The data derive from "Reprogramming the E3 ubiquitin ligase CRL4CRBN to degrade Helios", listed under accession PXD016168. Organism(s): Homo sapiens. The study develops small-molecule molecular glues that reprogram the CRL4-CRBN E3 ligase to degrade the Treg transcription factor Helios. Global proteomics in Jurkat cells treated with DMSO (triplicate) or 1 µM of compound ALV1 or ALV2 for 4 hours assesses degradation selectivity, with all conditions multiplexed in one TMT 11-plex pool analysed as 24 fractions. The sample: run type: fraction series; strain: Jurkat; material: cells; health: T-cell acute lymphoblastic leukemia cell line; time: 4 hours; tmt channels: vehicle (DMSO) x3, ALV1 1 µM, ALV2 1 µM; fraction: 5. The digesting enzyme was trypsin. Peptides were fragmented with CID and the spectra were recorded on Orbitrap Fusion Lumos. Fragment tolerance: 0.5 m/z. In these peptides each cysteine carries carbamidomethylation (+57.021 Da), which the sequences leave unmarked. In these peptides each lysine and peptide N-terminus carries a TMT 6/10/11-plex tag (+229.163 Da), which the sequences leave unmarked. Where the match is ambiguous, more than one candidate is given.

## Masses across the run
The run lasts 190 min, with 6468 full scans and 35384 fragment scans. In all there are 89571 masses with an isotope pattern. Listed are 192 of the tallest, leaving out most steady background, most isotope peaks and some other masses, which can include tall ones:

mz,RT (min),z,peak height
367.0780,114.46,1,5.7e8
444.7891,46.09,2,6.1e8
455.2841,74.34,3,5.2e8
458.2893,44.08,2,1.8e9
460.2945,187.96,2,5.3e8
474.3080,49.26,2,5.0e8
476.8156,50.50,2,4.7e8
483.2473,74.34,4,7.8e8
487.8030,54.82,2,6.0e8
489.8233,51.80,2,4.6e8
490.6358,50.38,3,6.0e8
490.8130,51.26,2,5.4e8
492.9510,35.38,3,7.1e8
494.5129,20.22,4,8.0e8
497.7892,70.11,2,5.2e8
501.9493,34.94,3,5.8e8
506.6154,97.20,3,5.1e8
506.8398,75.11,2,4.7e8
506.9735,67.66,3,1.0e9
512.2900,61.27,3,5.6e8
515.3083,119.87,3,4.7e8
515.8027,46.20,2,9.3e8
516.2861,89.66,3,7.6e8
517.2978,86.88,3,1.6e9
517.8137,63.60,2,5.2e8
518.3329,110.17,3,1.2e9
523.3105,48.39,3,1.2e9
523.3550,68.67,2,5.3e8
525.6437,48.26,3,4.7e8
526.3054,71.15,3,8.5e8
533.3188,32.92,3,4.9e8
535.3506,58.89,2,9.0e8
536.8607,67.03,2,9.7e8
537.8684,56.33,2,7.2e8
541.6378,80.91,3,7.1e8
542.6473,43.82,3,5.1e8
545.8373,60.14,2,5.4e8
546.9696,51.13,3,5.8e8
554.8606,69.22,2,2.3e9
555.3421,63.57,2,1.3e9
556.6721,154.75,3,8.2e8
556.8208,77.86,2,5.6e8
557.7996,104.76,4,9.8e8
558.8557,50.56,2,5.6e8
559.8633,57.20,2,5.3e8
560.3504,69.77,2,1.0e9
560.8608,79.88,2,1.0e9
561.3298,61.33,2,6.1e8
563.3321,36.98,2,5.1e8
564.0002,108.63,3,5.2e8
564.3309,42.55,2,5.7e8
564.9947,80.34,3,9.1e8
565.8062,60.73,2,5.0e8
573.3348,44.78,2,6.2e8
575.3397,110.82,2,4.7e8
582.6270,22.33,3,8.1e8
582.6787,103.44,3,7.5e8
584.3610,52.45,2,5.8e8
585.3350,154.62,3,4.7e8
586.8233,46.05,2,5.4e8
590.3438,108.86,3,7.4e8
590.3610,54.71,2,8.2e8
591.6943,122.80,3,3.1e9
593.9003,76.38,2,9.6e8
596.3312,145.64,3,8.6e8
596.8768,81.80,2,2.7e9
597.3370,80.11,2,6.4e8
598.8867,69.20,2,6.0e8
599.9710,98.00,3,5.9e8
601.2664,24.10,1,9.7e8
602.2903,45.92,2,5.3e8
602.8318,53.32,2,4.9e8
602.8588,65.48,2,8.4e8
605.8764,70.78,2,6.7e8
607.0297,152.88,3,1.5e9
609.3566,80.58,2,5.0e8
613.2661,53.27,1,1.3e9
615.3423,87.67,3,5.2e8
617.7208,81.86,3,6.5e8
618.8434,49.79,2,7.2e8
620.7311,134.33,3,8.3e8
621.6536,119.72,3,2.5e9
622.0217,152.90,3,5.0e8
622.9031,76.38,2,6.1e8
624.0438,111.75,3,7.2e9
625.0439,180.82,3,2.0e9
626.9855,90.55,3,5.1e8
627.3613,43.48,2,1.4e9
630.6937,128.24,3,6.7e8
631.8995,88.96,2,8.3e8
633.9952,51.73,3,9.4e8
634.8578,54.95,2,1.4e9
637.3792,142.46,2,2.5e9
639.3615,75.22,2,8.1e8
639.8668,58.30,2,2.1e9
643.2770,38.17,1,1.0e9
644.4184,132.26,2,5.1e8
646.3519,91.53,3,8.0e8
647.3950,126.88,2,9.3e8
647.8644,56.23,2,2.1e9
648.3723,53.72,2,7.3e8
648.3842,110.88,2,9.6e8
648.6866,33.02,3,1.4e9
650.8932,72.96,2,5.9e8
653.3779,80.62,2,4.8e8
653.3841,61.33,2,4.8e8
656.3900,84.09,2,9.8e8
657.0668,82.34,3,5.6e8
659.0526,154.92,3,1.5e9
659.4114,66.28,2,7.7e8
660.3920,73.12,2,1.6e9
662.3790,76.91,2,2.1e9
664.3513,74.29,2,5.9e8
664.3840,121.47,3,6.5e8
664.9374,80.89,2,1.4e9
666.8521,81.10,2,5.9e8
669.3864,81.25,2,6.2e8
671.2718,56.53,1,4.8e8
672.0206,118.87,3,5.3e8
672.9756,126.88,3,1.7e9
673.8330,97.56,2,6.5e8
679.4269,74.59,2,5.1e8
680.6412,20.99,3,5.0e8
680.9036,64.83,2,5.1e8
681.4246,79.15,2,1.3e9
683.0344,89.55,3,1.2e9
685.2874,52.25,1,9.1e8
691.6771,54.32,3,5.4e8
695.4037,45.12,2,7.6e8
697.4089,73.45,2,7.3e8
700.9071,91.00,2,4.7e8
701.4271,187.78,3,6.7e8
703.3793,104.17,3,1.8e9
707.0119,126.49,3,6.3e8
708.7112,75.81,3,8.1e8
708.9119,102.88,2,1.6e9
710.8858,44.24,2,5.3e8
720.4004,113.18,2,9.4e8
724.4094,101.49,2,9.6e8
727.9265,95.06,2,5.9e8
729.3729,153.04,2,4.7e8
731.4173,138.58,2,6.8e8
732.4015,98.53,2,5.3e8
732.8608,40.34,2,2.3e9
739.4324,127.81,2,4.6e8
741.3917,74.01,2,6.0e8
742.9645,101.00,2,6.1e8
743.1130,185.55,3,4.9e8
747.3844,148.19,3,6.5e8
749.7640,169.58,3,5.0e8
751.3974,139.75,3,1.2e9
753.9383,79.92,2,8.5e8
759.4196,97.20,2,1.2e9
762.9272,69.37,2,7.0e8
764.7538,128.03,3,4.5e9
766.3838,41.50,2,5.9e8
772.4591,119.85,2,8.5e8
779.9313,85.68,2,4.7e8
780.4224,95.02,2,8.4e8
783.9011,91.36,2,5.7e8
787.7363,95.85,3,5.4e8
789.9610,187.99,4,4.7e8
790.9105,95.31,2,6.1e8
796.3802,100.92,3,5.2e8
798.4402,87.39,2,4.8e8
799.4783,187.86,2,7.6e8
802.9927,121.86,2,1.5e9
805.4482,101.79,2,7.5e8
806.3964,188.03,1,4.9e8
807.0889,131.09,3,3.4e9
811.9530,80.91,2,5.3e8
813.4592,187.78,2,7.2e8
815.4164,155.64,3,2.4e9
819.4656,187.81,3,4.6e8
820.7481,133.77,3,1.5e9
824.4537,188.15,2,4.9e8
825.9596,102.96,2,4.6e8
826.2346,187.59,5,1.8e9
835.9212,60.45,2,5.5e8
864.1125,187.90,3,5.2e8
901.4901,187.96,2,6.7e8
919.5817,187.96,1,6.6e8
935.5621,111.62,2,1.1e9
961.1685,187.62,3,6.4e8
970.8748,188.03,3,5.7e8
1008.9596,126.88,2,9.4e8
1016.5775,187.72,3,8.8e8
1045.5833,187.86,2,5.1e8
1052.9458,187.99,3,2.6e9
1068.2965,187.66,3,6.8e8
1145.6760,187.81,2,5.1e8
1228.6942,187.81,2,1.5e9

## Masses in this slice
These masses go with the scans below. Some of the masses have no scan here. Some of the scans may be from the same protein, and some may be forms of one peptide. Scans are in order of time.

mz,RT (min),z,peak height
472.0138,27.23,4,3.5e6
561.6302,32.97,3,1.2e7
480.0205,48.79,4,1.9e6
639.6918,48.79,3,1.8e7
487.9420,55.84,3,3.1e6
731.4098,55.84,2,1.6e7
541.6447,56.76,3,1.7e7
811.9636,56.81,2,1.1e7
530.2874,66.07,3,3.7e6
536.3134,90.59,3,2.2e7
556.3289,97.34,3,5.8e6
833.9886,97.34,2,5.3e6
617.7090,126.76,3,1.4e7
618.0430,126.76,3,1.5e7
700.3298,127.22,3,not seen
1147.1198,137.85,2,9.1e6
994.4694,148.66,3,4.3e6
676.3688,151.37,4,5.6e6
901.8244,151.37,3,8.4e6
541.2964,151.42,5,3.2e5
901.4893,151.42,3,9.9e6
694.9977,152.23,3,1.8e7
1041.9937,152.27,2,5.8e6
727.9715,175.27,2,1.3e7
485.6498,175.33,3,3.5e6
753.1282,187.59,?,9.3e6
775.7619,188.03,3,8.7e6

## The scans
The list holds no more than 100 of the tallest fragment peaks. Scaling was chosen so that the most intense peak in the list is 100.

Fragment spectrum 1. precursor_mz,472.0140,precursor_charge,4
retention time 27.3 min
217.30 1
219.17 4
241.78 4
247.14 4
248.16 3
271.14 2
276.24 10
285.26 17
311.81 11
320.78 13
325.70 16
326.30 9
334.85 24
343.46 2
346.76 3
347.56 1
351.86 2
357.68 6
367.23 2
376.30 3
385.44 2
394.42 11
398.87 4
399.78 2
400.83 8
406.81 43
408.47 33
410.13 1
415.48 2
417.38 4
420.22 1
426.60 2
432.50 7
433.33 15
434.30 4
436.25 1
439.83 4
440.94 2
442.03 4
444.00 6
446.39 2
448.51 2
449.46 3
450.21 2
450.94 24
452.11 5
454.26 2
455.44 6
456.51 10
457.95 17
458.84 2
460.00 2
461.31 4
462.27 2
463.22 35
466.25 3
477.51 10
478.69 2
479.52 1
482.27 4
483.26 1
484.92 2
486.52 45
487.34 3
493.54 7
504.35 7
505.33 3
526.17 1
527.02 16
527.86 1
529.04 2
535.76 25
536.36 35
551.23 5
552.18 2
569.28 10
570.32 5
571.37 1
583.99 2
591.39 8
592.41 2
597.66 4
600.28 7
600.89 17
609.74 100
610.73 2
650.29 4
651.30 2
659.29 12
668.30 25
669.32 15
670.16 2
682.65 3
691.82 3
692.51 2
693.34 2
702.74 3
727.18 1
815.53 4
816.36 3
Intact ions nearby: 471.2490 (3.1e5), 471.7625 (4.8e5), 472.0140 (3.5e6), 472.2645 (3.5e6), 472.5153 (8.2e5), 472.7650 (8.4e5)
Peak labels: 285.26 b3++ | 334.85 b4++ | 376.30 y1+ | 406.81 y10+++ | 408.47 b5++ | 433.33 y2+ | 434.30 y2+ isotope | 450.94 y7++ | 454.26 a2+ | 457.95 b6++ | 477.51 y8-H2O++ | 482.27 b2+ | 483.26 b2+ isotope | 486.52 y8++ | 504.35 y3+ | 505.33 y3+ isotope | 527.02 y9-H2O++ | 535.76 y9++ | 569.28 b3+ | 591.39 y4+ | 592.41 y4+ isotope | 609.74 y10++ | 659.29 y11++ | 668.30 b4+ | 692.51 y5+ | 815.53 b5+
Putative IDs:
* HDSVFVAAHTSAGK (confident)

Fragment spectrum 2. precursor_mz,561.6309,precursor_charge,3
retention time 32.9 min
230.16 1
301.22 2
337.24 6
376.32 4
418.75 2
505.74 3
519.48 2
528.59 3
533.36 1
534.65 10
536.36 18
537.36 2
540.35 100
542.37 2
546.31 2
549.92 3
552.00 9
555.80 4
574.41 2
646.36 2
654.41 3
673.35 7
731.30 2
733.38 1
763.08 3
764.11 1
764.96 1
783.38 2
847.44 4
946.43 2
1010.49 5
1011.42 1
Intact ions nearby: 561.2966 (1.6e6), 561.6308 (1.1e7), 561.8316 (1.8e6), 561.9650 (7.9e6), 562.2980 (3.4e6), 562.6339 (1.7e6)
Peak labels: 337.24 y3++ | 376.32 y1+ | 418.75 y4++ | 505.74 b7++ | 536.36 y2+ | 537.36 y2+ isotope | 555.80 prec-H2O+++ | 574.41 b8++ | 646.36 b4+ | 654.41 b9++ | 673.35 y3+ | 733.38 b5+ | 847.44 b6+ | 1010.49 b7+ | 1011.42 b7+ isotope
Putative IDs:
* VM[Oxidation]GLSNYHCK (confident)

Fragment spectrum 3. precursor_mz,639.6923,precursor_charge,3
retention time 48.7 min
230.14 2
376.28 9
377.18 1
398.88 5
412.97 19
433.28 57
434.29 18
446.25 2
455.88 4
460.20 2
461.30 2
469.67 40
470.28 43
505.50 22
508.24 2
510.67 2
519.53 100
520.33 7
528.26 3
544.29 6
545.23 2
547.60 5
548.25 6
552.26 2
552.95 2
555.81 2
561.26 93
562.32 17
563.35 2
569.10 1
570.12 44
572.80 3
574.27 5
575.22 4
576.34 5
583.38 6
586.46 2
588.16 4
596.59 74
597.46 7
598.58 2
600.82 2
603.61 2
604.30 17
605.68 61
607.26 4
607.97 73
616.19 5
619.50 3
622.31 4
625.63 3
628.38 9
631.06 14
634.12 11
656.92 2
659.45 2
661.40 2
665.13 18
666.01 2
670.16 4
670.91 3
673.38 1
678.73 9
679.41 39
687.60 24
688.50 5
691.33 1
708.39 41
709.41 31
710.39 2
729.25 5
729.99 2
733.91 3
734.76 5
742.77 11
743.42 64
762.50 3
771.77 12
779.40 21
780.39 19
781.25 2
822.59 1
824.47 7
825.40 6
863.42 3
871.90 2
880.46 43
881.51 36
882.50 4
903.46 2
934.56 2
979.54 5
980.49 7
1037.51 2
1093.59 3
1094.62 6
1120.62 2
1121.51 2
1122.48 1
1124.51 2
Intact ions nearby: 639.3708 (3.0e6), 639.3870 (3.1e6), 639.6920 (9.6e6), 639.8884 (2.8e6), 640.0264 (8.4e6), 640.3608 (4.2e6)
Peak labels: 376.28 y1+ | 377.18 y1+ isotope | 412.97 b5++ | 433.28 y2+ | 434.29 y2+ isotope | 446.25 b2+ | 469.67 b6++ | 519.53 b7++ | 544.29 y3-NH3+ | 545.23 y3-NH3+ isotope | 561.26 y3+ | 562.32 y3+ isotope | 570.12 b8++ | 574.27 b3+ | 605.68 b9++ | 678.73 b10++ | 708.39 y4+ | 742.77 b11++ | 771.77 b12++ | 779.40 y5+ | 824.47 b5+ | 880.46 y6+ | 979.54 y7+ | 1037.51 b7+ | 1093.59 y8+
Putative IDs:
* SEQLHNVTAFQGK (confident)

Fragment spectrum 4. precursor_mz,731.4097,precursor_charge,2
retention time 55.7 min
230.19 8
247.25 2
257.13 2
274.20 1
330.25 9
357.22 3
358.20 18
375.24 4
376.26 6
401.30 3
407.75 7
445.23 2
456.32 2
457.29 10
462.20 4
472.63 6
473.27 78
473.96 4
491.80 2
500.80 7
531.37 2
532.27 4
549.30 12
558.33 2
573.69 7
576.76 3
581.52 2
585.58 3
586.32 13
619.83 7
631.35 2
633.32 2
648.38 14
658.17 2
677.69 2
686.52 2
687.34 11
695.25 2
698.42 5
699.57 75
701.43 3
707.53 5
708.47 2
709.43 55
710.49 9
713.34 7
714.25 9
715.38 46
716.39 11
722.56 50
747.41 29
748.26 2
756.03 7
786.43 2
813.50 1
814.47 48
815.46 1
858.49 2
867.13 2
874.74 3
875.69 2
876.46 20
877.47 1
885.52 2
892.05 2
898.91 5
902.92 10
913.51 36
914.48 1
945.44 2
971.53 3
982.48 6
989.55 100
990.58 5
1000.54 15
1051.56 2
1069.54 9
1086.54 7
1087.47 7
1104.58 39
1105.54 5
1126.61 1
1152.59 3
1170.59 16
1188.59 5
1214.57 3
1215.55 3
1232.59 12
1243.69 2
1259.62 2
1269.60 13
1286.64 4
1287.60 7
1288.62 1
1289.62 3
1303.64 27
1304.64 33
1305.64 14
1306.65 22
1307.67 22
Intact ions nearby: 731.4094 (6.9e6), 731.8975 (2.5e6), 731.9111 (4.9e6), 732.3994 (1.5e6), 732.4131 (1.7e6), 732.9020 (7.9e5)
Peak labels: 257.13 y2-NH3+ | 274.20 y2+ | 330.25 a1+ | 357.22 y3-H2O+ | 358.20 b1+ | 375.24 y3+ | 456.32 b2-NH3+ | 462.20 y4+ | 473.27 b2+ | 532.27 y5-NH3+ | 549.30 y5+ | 558.33 a3+ | 586.32 b3+ | 648.38 y6+ | 687.34 a4+ | 698.42 b4-NH3+ | 715.38 b4+ | 716.39 b4+ isotope | 722.56 prec-H2O++ | 747.41 y7+ | 748.26 y7+ isotope | 786.43 a5+ | 814.47 b5+ | 815.46 b5+ isotope | 858.49 y8-H2O+ | 876.46 y8+ | 877.47 y8+ isotope | 885.52 a6+ | 913.51 b6+ | 914.48 b6+ isotope | 971.53 y9-H2O+ | 982.48 b7-H2O+ | 989.55 y9+ | 990.58 y9+ isotope | 1000.54 b7+ | 1069.54 b8-H2O+ | 1086.54 y10-H2O+ | 1104.58 y10+ | 1105.54 y10+ isotope | 1170.59 b9-H2O+ | 1188.59 b9+ | 1269.60 b10-H2O+ | 1287.60 b10+ | 1288.62 b10+ isotope
Putative IDs:
* QDLEVVSSTVR (confident)

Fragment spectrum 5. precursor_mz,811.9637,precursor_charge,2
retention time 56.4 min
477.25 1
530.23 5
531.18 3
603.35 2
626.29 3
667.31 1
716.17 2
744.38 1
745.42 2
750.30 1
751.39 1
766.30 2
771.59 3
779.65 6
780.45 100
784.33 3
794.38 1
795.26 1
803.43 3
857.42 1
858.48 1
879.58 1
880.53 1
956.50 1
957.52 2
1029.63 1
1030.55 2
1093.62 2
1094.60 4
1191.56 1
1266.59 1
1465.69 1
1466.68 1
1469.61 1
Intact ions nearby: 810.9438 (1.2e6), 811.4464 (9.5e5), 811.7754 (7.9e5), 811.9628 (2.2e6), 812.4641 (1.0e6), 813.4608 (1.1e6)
Peak labels: 530.23 b3+ | 667.31 y4+ | 744.38 b5+ | 857.42 b6+ | 956.50 b7+
Putative IDs:
* QGDTILVSGM[Oxidation]K (probable)

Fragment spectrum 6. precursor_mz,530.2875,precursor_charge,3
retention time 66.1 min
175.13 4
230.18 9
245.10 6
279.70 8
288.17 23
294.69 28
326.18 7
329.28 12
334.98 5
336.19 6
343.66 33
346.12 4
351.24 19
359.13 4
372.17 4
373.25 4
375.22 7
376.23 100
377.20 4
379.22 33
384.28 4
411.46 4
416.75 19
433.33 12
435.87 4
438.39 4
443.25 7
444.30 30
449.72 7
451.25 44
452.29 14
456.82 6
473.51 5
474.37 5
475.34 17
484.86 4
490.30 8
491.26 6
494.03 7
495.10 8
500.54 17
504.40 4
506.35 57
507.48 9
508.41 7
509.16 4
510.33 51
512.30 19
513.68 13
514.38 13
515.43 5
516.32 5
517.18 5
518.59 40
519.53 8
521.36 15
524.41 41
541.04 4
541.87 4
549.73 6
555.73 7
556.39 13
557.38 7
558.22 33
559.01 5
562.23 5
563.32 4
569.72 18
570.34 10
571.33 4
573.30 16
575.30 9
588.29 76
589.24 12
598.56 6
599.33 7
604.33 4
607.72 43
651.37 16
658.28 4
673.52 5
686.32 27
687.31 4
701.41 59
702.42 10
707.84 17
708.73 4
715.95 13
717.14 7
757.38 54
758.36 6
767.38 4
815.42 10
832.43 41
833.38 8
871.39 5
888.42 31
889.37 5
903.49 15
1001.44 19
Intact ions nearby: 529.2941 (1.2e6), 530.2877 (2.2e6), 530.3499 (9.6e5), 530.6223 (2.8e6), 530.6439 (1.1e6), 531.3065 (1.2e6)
Peak labels: 175.13 y1+ | 288.17 y2+ | 294.69 y4++ | 329.28 b1+ | 351.24 y5++ | 379.22 b5++ | 416.75 y6++ | 433.33 y3-H2O+ | 444.30 b2+ | 451.25 y3+ | 516.32 y8++ | 524.41 prec-H2O+++ | 558.22 b3+ | 569.72 b8++ | 573.30 y9++ | 588.29 y4+ | 589.24 y4+ isotope | 651.37 b9++ | 686.32 b4+ | 687.31 b4+ isotope | 701.41 y5+ | 702.42 y5+ isotope | 707.84 b10++ | 757.38 b5+ | 758.36 b5+ isotope | 815.42 y6-NH3+ | 832.43 y6+ | 833.38 y6+ isotope | 888.42 b6+ | 889.37 b6+ isotope | 903.49 y7+ | 1001.44 b7+
Putative IDs:
* VDNQAMLHYIR (confident)

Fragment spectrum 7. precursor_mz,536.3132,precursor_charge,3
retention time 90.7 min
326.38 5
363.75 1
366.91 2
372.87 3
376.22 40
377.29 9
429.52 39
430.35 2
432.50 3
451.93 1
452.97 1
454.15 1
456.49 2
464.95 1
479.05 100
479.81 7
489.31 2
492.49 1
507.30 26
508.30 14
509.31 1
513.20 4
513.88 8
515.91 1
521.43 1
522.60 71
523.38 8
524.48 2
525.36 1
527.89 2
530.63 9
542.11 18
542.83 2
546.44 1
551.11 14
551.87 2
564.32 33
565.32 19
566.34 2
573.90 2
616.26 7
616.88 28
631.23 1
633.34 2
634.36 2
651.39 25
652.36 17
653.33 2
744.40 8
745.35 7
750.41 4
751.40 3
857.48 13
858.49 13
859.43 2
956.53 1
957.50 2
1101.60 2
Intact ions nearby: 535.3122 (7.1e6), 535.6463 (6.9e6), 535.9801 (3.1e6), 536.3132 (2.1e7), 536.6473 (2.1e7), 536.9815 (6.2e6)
Against scan 5, the neutral mass is about 16.00 Da lighter. Recurring here: that scan's b5+, b6+ and b7+. Moved by the same mass: scan 5's y4+ to 651.39.
Peak labels: 326.38 y4++ | 372.87 b5++ | 376.22 y1+ | 377.29 y1+ isotope | 429.52 b6++ | 432.50 y6++ | 479.05 b7++ | 507.30 y2+ | 522.60 b8++ | 551.11 b9++ | 564.32 y3+ | 633.34 y4-H2O+ | 651.39 y4+ | 744.40 b5+ | 750.41 y5+ | 857.48 b6+ | 956.53 b7+
Putative IDs:
* QGDTILVSGMK (confident)

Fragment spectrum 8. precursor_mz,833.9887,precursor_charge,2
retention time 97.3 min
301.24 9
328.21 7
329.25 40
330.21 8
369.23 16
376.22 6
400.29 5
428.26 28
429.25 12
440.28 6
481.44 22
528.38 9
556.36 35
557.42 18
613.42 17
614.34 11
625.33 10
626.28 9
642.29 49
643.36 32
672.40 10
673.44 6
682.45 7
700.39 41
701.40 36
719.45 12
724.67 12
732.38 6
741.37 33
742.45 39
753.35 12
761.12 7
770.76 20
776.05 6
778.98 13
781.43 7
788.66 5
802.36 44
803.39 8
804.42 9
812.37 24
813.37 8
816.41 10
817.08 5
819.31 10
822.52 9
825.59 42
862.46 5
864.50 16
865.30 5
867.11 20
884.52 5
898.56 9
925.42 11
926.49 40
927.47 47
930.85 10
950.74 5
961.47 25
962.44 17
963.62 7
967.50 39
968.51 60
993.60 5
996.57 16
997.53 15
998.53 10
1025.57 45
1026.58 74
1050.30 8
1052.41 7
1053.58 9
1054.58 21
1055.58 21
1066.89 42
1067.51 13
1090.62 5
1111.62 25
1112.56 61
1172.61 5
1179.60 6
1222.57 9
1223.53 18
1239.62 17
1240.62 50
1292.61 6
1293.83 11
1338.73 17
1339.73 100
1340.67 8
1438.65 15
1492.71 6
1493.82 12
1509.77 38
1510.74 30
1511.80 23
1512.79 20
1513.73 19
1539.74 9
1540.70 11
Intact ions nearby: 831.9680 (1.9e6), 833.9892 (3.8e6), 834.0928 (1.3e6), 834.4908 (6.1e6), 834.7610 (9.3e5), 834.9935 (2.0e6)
Peak labels: 301.24 a1+ | 329.25 b1+ | 400.29 a2+ | 428.26 b2+ | 528.38 a3+ | 556.36 b3+ | 613.42 b4+ | 625.33 y6-NH3+ | 642.29 y6+ | 672.40 a5+ | 682.45 b5-H2O+ | 700.39 b5+ | 741.37 y7+ | 926.49 b7+ | 967.50 y9+ | 1025.57 b8+ | 1054.58 y10+ | 1111.62 y11+ | 1179.60 b10+ | 1239.62 y12+ | 1292.61 b11+ | 1338.73 y13+ | 1492.71 b13+
Putative IDs:
* VVQGSPEVPGITVR (confident)

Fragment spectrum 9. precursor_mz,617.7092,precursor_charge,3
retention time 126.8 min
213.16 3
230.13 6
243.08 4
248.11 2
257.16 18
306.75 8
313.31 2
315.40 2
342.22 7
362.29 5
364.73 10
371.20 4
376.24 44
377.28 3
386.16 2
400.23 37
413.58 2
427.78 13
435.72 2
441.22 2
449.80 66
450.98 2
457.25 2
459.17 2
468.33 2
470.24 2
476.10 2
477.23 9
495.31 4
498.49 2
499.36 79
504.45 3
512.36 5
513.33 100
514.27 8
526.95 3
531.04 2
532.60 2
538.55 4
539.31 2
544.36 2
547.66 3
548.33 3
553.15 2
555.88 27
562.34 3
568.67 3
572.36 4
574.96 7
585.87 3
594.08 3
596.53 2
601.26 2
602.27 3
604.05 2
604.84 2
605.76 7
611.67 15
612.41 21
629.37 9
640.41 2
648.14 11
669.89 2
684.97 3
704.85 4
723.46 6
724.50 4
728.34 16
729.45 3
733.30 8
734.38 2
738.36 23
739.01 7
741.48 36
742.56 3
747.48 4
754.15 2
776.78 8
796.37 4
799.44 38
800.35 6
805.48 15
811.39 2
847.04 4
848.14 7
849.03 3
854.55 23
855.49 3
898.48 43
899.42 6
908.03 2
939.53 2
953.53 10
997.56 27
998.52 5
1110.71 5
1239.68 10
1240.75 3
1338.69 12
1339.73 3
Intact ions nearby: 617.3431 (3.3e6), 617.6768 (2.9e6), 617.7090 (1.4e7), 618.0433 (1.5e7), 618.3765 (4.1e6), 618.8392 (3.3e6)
Peak labels: 257.16 y2++ | 306.75 y3++ | 364.73 b5++ | 371.20 y4++ | 376.24 y1+ | 377.28 y1+ isotope | 400.23 b6++ | 427.78 y5++ | 449.80 b7++ | 459.17 b2+ | 477.23 y6++ | 495.31 y2-H2O+ | 499.36 b8++ | 513.33 y2+ | 514.27 y2+ isotope | 526.95 y7++ | 555.88 b9++ | 562.34 y8++ | 572.36 b3+ | 612.41 y3+ | 629.37 b4+ | 640.41 y10++ | 669.89 b11++ | 723.46 y4-H2O+ | 728.34 b5+ | 738.36 b12++ | 741.48 y4+ | 742.56 y4+ isotope | 754.15 y12++ | 799.44 b6+ | 800.35 b6+ isotope | 854.55 y5+ | 855.49 y5+ isotope | 898.48 b7+ | 899.42 b7+ isotope | 953.53 y6+ | 997.56 b8+ | 998.52 b8+ isotope | 1110.71 b9+ | 1239.68 b10+ | 1240.75 b10+ isotope | 1338.69 b11+ | 1339.73 b11+ isotope
Putative IDs:
* DNIGVAVVLEVHK (confident)

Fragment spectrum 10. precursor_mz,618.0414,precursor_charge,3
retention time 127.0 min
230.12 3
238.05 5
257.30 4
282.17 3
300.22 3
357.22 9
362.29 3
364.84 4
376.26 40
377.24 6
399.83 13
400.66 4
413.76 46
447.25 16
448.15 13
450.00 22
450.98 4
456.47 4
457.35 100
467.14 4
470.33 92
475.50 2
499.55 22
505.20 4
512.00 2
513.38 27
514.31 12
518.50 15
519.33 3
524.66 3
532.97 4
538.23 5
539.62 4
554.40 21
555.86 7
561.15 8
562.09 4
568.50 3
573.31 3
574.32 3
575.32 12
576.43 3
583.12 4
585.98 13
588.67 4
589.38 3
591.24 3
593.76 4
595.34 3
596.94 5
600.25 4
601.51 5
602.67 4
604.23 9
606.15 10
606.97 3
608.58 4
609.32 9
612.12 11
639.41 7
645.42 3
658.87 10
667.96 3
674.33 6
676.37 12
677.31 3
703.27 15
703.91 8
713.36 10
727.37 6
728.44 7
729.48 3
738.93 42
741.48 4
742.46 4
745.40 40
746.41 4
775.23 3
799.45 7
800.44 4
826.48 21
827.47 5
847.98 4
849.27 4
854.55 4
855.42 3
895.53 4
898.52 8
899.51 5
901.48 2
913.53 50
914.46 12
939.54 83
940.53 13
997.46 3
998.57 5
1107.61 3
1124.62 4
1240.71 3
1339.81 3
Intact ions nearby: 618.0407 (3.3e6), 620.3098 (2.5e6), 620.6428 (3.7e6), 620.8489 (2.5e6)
Peak labels: 376.26 y1+ | 377.24 y1+ isotope | 513.38 y2+ | 514.31 y2+ isotope | 573.31 b3+ | 738.93 b12++ | 741.48 y4+ | 745.40 y12-H2O++ | 854.55 y5+ | 998.57 b8+ | 1240.71 b10+ | 1339.81 b11+
Putative IDs:
* DN[Deamidated]IGVAVVLEVHK (possible)
* DNIGVAVVLEVHK isolated at M+1 (unlikely)
Deamidation and a 13C precursor both add about 1 Da.

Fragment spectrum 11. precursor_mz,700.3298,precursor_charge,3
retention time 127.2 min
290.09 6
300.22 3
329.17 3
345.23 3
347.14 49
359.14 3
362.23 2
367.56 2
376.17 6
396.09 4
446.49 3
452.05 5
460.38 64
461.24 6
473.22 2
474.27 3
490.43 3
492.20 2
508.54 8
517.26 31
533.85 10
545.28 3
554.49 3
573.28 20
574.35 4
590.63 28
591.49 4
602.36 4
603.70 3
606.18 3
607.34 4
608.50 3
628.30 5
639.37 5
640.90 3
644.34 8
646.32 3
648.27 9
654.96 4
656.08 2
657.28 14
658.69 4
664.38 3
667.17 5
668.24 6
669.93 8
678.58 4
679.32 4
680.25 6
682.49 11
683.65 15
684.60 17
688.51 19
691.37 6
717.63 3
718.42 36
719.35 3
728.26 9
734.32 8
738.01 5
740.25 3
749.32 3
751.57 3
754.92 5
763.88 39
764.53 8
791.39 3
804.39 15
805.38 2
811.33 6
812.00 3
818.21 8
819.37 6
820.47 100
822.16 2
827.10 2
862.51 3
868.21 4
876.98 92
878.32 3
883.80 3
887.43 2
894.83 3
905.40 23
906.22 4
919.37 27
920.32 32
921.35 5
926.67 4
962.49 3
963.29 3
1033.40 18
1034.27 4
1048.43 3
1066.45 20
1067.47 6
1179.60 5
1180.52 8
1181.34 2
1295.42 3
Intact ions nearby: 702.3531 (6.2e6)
Peak labels: 290.09 y2+ | 329.17 y3-H2O+ | 345.23 b1+ | 347.14 y3+ | 460.38 y8++ | 492.20 b2+ | 517.26 b7++ | 533.85 y9++ | 573.28 y5+ | 574.35 y5+ isotope | 590.63 b8++ or y10++ | 606.18 b3+ | 644.34 y6+ | 648.27 b9++ | 683.65 y12++ | 728.26 b10++ | 734.32 b4+ | 763.88 b11++ | 791.39 b5+ | 804.39 y7+ | 805.38 y7+ isotope | 820.47 b12++ | 876.98 b13++ | 905.40 b14++ | 919.37 y8+ | 920.32 b6+ | 921.35 b6+ isotope | 1033.40 b7+ | 1034.27 b7+ isotope | 1066.45 y9+ | 1067.47 y9+ isotope | 1179.60 y10+ | 1180.52 b8+ | 1181.34 b8+ isotope
Putative IDs:
* DM[Oxidation]NQGELFDCALLGDR (confident)

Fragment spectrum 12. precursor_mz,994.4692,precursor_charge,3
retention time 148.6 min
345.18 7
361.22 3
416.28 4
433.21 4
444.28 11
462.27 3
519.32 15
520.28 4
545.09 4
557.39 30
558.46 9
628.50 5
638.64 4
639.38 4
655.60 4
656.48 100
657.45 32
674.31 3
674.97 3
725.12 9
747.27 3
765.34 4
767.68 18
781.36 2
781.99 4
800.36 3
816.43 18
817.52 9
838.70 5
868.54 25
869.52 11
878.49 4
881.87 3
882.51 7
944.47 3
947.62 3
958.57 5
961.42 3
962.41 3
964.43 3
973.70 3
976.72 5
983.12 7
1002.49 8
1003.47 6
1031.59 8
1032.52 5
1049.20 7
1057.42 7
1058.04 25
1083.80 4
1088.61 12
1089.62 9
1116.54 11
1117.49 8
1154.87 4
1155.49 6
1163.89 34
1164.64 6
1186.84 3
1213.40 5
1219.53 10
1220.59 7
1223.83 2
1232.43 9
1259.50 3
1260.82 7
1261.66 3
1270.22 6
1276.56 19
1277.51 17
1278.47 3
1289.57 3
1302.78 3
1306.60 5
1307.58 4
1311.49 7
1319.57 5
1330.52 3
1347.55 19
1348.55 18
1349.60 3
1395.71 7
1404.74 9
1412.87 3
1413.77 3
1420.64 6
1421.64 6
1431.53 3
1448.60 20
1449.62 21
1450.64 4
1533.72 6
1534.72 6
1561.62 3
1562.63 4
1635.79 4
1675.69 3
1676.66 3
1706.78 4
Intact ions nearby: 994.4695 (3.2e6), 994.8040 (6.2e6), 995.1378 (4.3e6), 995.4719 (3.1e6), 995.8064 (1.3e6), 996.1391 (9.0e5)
Peak labels: 345.18 b1+ | 361.22 y3+ | 416.28 a2+ | 444.28 b2+ | 462.27 y4+ | 519.32 y5+ | 520.28 y5+ isotope | 557.39 b3+ | 558.46 b3+ isotope | 656.48 b4+ | 657.45 b4+ isotope | 674.31 y11++ | 725.12 y12++ | 767.68 b12++ | 781.36 y13++ | 816.43 y7+ | 817.52 y7+ isotope | 868.54 b6+ | 869.52 b6+ isotope | 881.87 y15++ | 947.62 y16++ | 1002.49 y8+ | 1003.47 y8+ isotope | 1031.59 b7+ | 1032.52 b7+ isotope | 1088.61 b8+ | 1089.62 b8+ isotope | 1116.54 y9+ | 1117.49 y9+ isotope | 1163.89 b18++ or y20++ | 1219.53 b9+ | 1220.59 b9+ isotope | 1232.43 b19++ | 1259.50 y10-NH3+ | 1276.56 y10+ | 1277.51 y10+ isotope | 1306.60 b10+ | 1307.58 b10+ isotope | 1330.52 y11-NH3+ | 1347.55 y11+ | 1348.55 y11+ isotope | 1420.64 b11+ | 1421.64 b11+ isotope | 1448.60 y12+ | 1449.62 y12+ isotope | 1533.72 b12+ | 1534.72 b12+ isotope | 1675.69 y14+ | 1676.66 y14+ isotope
Putative IDs:
* DVLVPDYGMSNLTACNWCHGTSVR (confident)

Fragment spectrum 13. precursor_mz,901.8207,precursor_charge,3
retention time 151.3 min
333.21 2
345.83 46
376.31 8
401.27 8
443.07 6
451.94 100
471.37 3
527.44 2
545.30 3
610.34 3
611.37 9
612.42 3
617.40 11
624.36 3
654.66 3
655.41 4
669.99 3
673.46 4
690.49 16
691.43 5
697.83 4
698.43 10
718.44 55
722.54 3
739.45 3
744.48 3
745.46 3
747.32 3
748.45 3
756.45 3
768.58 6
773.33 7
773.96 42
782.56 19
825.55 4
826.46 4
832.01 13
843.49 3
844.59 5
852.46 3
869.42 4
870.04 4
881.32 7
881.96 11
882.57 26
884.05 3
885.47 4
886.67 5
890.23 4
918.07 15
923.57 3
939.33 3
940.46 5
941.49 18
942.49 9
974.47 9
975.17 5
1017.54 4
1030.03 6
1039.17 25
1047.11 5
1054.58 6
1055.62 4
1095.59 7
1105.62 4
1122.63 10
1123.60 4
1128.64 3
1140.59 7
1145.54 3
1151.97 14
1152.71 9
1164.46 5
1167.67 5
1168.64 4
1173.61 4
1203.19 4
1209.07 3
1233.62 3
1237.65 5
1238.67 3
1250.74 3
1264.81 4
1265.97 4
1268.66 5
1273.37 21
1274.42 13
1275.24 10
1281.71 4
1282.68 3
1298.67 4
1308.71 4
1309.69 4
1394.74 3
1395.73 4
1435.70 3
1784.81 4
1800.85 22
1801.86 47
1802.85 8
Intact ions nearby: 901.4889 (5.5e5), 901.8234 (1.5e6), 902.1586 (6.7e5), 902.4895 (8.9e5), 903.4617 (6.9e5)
Peak labels: 345.83 y4++ | 376.31 y1+ | 401.27 b2+ | 451.94 y6++ | 611.37 b4+ | 612.42 b4+ isotope | 673.46 y4-NH3+ | 690.49 y4+ | 691.43 y4+ isotope | 698.43 b5+ or b11++ | 825.55 y12++ | 826.46 b6+ | 881.96 y13++ | 885.47 y6-NH3+ | 923.57 b7-H2O+ | 941.49 b7+ | 942.49 b7+ isotope | 1017.54 y7+ | 1047.11 y16++ | 1054.58 b8+ | 1055.62 b8+ isotope | 1145.54 y8+ | 1151.97 y18++ | 1167.67 b9+ | 1168.64 b9+ isotope | 1209.07 y19++ | 1308.71 y9+ | 1309.69 y9+ isotope | 1395.73 b11+ | 1801.86 b14+ | 1802.85 b14+ isotope
Putative IDs:
* GNPLSQDILN[Deamidated]LYQDPDGTRK (possible)
* GNPLSQDILNLYQ[Deamidated]DPDGTRK (unlikely)
* GNPLSQDILNLYQDPDGTRK isolated at M+1 (unlikely)

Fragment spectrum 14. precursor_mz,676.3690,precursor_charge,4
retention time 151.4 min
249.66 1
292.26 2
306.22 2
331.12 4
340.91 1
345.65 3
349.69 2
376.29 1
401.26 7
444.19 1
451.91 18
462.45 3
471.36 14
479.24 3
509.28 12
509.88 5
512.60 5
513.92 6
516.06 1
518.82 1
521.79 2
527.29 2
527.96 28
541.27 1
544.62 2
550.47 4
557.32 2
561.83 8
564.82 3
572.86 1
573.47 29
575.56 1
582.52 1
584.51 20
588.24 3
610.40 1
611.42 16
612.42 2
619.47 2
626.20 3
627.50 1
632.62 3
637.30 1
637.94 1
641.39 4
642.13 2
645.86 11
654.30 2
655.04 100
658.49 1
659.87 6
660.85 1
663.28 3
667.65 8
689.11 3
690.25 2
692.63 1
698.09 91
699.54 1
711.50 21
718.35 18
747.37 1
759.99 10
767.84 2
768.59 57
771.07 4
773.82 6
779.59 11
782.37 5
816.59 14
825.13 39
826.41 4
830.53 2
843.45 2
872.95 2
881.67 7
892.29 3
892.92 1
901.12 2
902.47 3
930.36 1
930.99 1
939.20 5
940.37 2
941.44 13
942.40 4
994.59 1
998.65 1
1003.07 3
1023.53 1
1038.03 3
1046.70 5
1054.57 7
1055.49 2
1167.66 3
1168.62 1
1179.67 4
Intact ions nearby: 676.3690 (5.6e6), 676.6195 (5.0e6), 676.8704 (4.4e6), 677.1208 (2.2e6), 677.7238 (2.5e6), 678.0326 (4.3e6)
Peak labels: 401.26 b2+ | 451.91 y6++ | 471.36 b7++ | 509.28 y7++ | 527.96 b8++ | 573.47 y8++ | 584.51 b9++ | 611.42 b4+ | 612.42 b4+ isotope | 641.39 b10++ | 655.04 y9++ | 698.09 b11++ | 711.50 y10++ | 768.59 y11++ | 779.59 b12++ | 825.13 y12++ | 826.41 b6+ | 881.67 y13++ | 902.47 y6+ | 939.20 y14++ | 941.44 b7+ | 942.40 b7+ isotope | 1003.07 y15++ | 1046.70 y16++ | 1054.57 b8+ | 1055.49 b8+ isotope | 1167.66 b9+ | 1168.62 b9+ isotope
Putative IDs:
* GNPLSQDILNLYQDPDGTRK (confident)

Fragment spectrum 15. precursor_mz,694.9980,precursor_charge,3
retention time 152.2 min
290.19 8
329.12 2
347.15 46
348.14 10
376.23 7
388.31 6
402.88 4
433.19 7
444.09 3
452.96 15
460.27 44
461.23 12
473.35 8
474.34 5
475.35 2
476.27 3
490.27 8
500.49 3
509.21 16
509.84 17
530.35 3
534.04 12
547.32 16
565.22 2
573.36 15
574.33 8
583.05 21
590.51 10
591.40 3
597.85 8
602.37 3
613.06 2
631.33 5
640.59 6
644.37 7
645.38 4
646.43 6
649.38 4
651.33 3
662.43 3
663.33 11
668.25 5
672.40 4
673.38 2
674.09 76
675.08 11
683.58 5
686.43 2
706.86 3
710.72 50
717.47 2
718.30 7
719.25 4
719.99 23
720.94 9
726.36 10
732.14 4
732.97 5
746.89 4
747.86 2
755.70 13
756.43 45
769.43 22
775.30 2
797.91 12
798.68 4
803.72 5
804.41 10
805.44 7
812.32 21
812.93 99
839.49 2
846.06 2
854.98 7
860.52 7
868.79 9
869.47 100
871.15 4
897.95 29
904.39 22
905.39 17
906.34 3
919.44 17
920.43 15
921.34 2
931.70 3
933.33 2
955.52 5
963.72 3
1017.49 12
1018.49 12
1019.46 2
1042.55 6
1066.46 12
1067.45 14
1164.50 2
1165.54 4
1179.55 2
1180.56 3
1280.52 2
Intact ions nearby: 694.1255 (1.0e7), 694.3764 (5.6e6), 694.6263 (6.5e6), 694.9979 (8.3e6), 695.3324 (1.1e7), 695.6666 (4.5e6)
Against scan 11, the neutral mass is about 16.00 Da lighter. Shared peaks include that scan's y3+, y5+, y6+, y7+, y8+, y9+, y9++ and y10+. Shifted by that mass: that scan's b2+ to 476.27, b4+ to 718.30, b5+ to 775.30, b6+ to 904.39, b7+ to 1017.49.
Peak labels: 290.19 y2+ | 329.12 y3-H2O+ | 347.15 y3+ | 452.96 b6++ | 460.27 y4+ | 461.23 y4+ isotope | 476.27 b2+ | 509.21 b7++ | 534.04 y9++ | 573.36 y5+ | 583.05 b8++ | 590.51 y10++ | 644.37 y6+ | 645.38 y6+ isotope | 718.30 b4+ | 719.25 b4+ isotope | 755.70 b11++ | 775.30 b5+ | 804.41 y7+ | 812.32 b12++ | 868.79 b13++ | 904.39 b6+ | 919.44 y8+ | 1017.49 b7+ | 1066.46 y9+ | 1164.50 b8+ | 1179.55 y10+
Putative IDs:
* DMNQGELFDCALLGDR (confident)

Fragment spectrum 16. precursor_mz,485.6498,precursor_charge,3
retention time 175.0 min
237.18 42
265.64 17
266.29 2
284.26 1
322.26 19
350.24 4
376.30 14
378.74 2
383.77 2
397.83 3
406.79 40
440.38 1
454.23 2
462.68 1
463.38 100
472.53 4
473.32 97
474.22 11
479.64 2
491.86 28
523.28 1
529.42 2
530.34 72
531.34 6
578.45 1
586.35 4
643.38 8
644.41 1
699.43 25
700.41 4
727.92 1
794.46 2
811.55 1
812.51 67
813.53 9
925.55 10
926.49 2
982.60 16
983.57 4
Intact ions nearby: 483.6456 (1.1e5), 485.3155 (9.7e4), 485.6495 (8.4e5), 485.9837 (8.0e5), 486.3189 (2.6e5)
Peak labels: 237.18 y2++ | 265.64 y3++ | 322.26 y4++ | 350.24 b4++ | 376.30 y1+ | 378.74 y5++ | 397.83 b5-H2O++ | 406.79 b5++ | 463.38 b6++ | 473.32 y2+ | 474.22 y2+ isotope | 479.64 prec-H2O+++ | 491.86 b7++ | 530.34 y3+ | 586.35 b3+ | 643.38 y4+ | 644.41 y4+ isotope | 699.43 b4+ | 700.41 b4+ isotope | 794.46 b5-H2O+ | 812.51 b5+ | 813.53 b5+ isotope | 925.55 b6+ | 926.49 b6+ isotope | 982.60 b7+ | 983.57 b7+ isotope
Putative IDs:
* LQDLLLGPK (confident)

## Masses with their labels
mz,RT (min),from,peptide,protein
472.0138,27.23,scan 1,HDSVFVAAHTSAGK,SKIC2
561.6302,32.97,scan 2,VM[Oxidation]GLSNYHCK,VCPIP1
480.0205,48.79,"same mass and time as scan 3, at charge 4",SEQLHNVTAFQGK,VCPIP1
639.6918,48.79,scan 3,SEQLHNVTAFQGK,VCPIP1
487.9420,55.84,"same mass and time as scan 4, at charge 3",QDLEVVSSTVR,INTS1
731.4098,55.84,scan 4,QDLEVVSSTVR,INTS1
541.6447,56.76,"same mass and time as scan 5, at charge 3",QGDTILVSGM[Oxidation]K,NUP210
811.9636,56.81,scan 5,QGDTILVSGM[Oxidation]K,NUP210
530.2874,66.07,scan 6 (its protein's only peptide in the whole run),VDNQAMLHYIR,CLEC16A (rests on one peptide)
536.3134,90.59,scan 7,QGDTILVSGMK,NUP210
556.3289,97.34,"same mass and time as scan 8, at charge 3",VVQGSPEVPGITVR,INTS1
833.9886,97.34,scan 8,VVQGSPEVPGITVR,INTS1
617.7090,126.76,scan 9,DNIGVAVVLEVHK,CNOT6L
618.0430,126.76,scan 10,DN[Deamidated]IGVAVVLEVHK (only a guess),"CNOT6L, if the peptide is right"
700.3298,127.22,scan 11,DM[Oxidation]NQGELFDCALLGDR,VCPIP1
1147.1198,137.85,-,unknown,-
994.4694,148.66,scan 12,DVLVPDYGMSNLTACNWCHGTSVR,VCPIP1
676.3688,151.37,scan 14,GNPLSQDILNLYQDPDGTRK,CNOT6L
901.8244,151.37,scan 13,GNPLSQDILN[Deamidated]LYQDPDGTRK (modification uncertain),CNOT6L
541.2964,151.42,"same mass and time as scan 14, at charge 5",GNPLSQDILNLYQDPDGTRK,CNOT6L
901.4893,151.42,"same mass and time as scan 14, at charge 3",GNPLSQDILNLYQDPDGTRK,CNOT6L
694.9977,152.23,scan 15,DMNQGELFDCALLGDR,VCPIP1
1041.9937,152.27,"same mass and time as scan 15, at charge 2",DMNQGELFDCALLGDR,VCPIP1
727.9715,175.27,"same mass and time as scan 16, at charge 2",LQDLLLGPK,INTS1
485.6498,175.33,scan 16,LQDLLLGPK,INTS1
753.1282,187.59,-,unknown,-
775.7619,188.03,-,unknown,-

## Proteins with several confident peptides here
- Scans 2, 3, 11, 12 and 15: 4 peptides of Deubiquitinating protein VCPIP1 (VCPIP1, Q96JH7). These scans cover residues 119-128, 151-166, 524-547 and 1016-1028 of its 1222 residues.
- Scans 4, 8 and 16: 3 peptides of Integrator complex subunit 1 (INTS1, Q8N201). These scans cover residues 954-962, 1391-1404 and 1512-1522 of its 2190 residues.
- Scans 9, 13 and 14: 2 peptides of CCR4-NOT transcription complex subunit 6-like (CNOT6L, Q96LI5). These scans cover residues 134-153 and 324-336 of its 555 residues. Scan 10 may belong here too.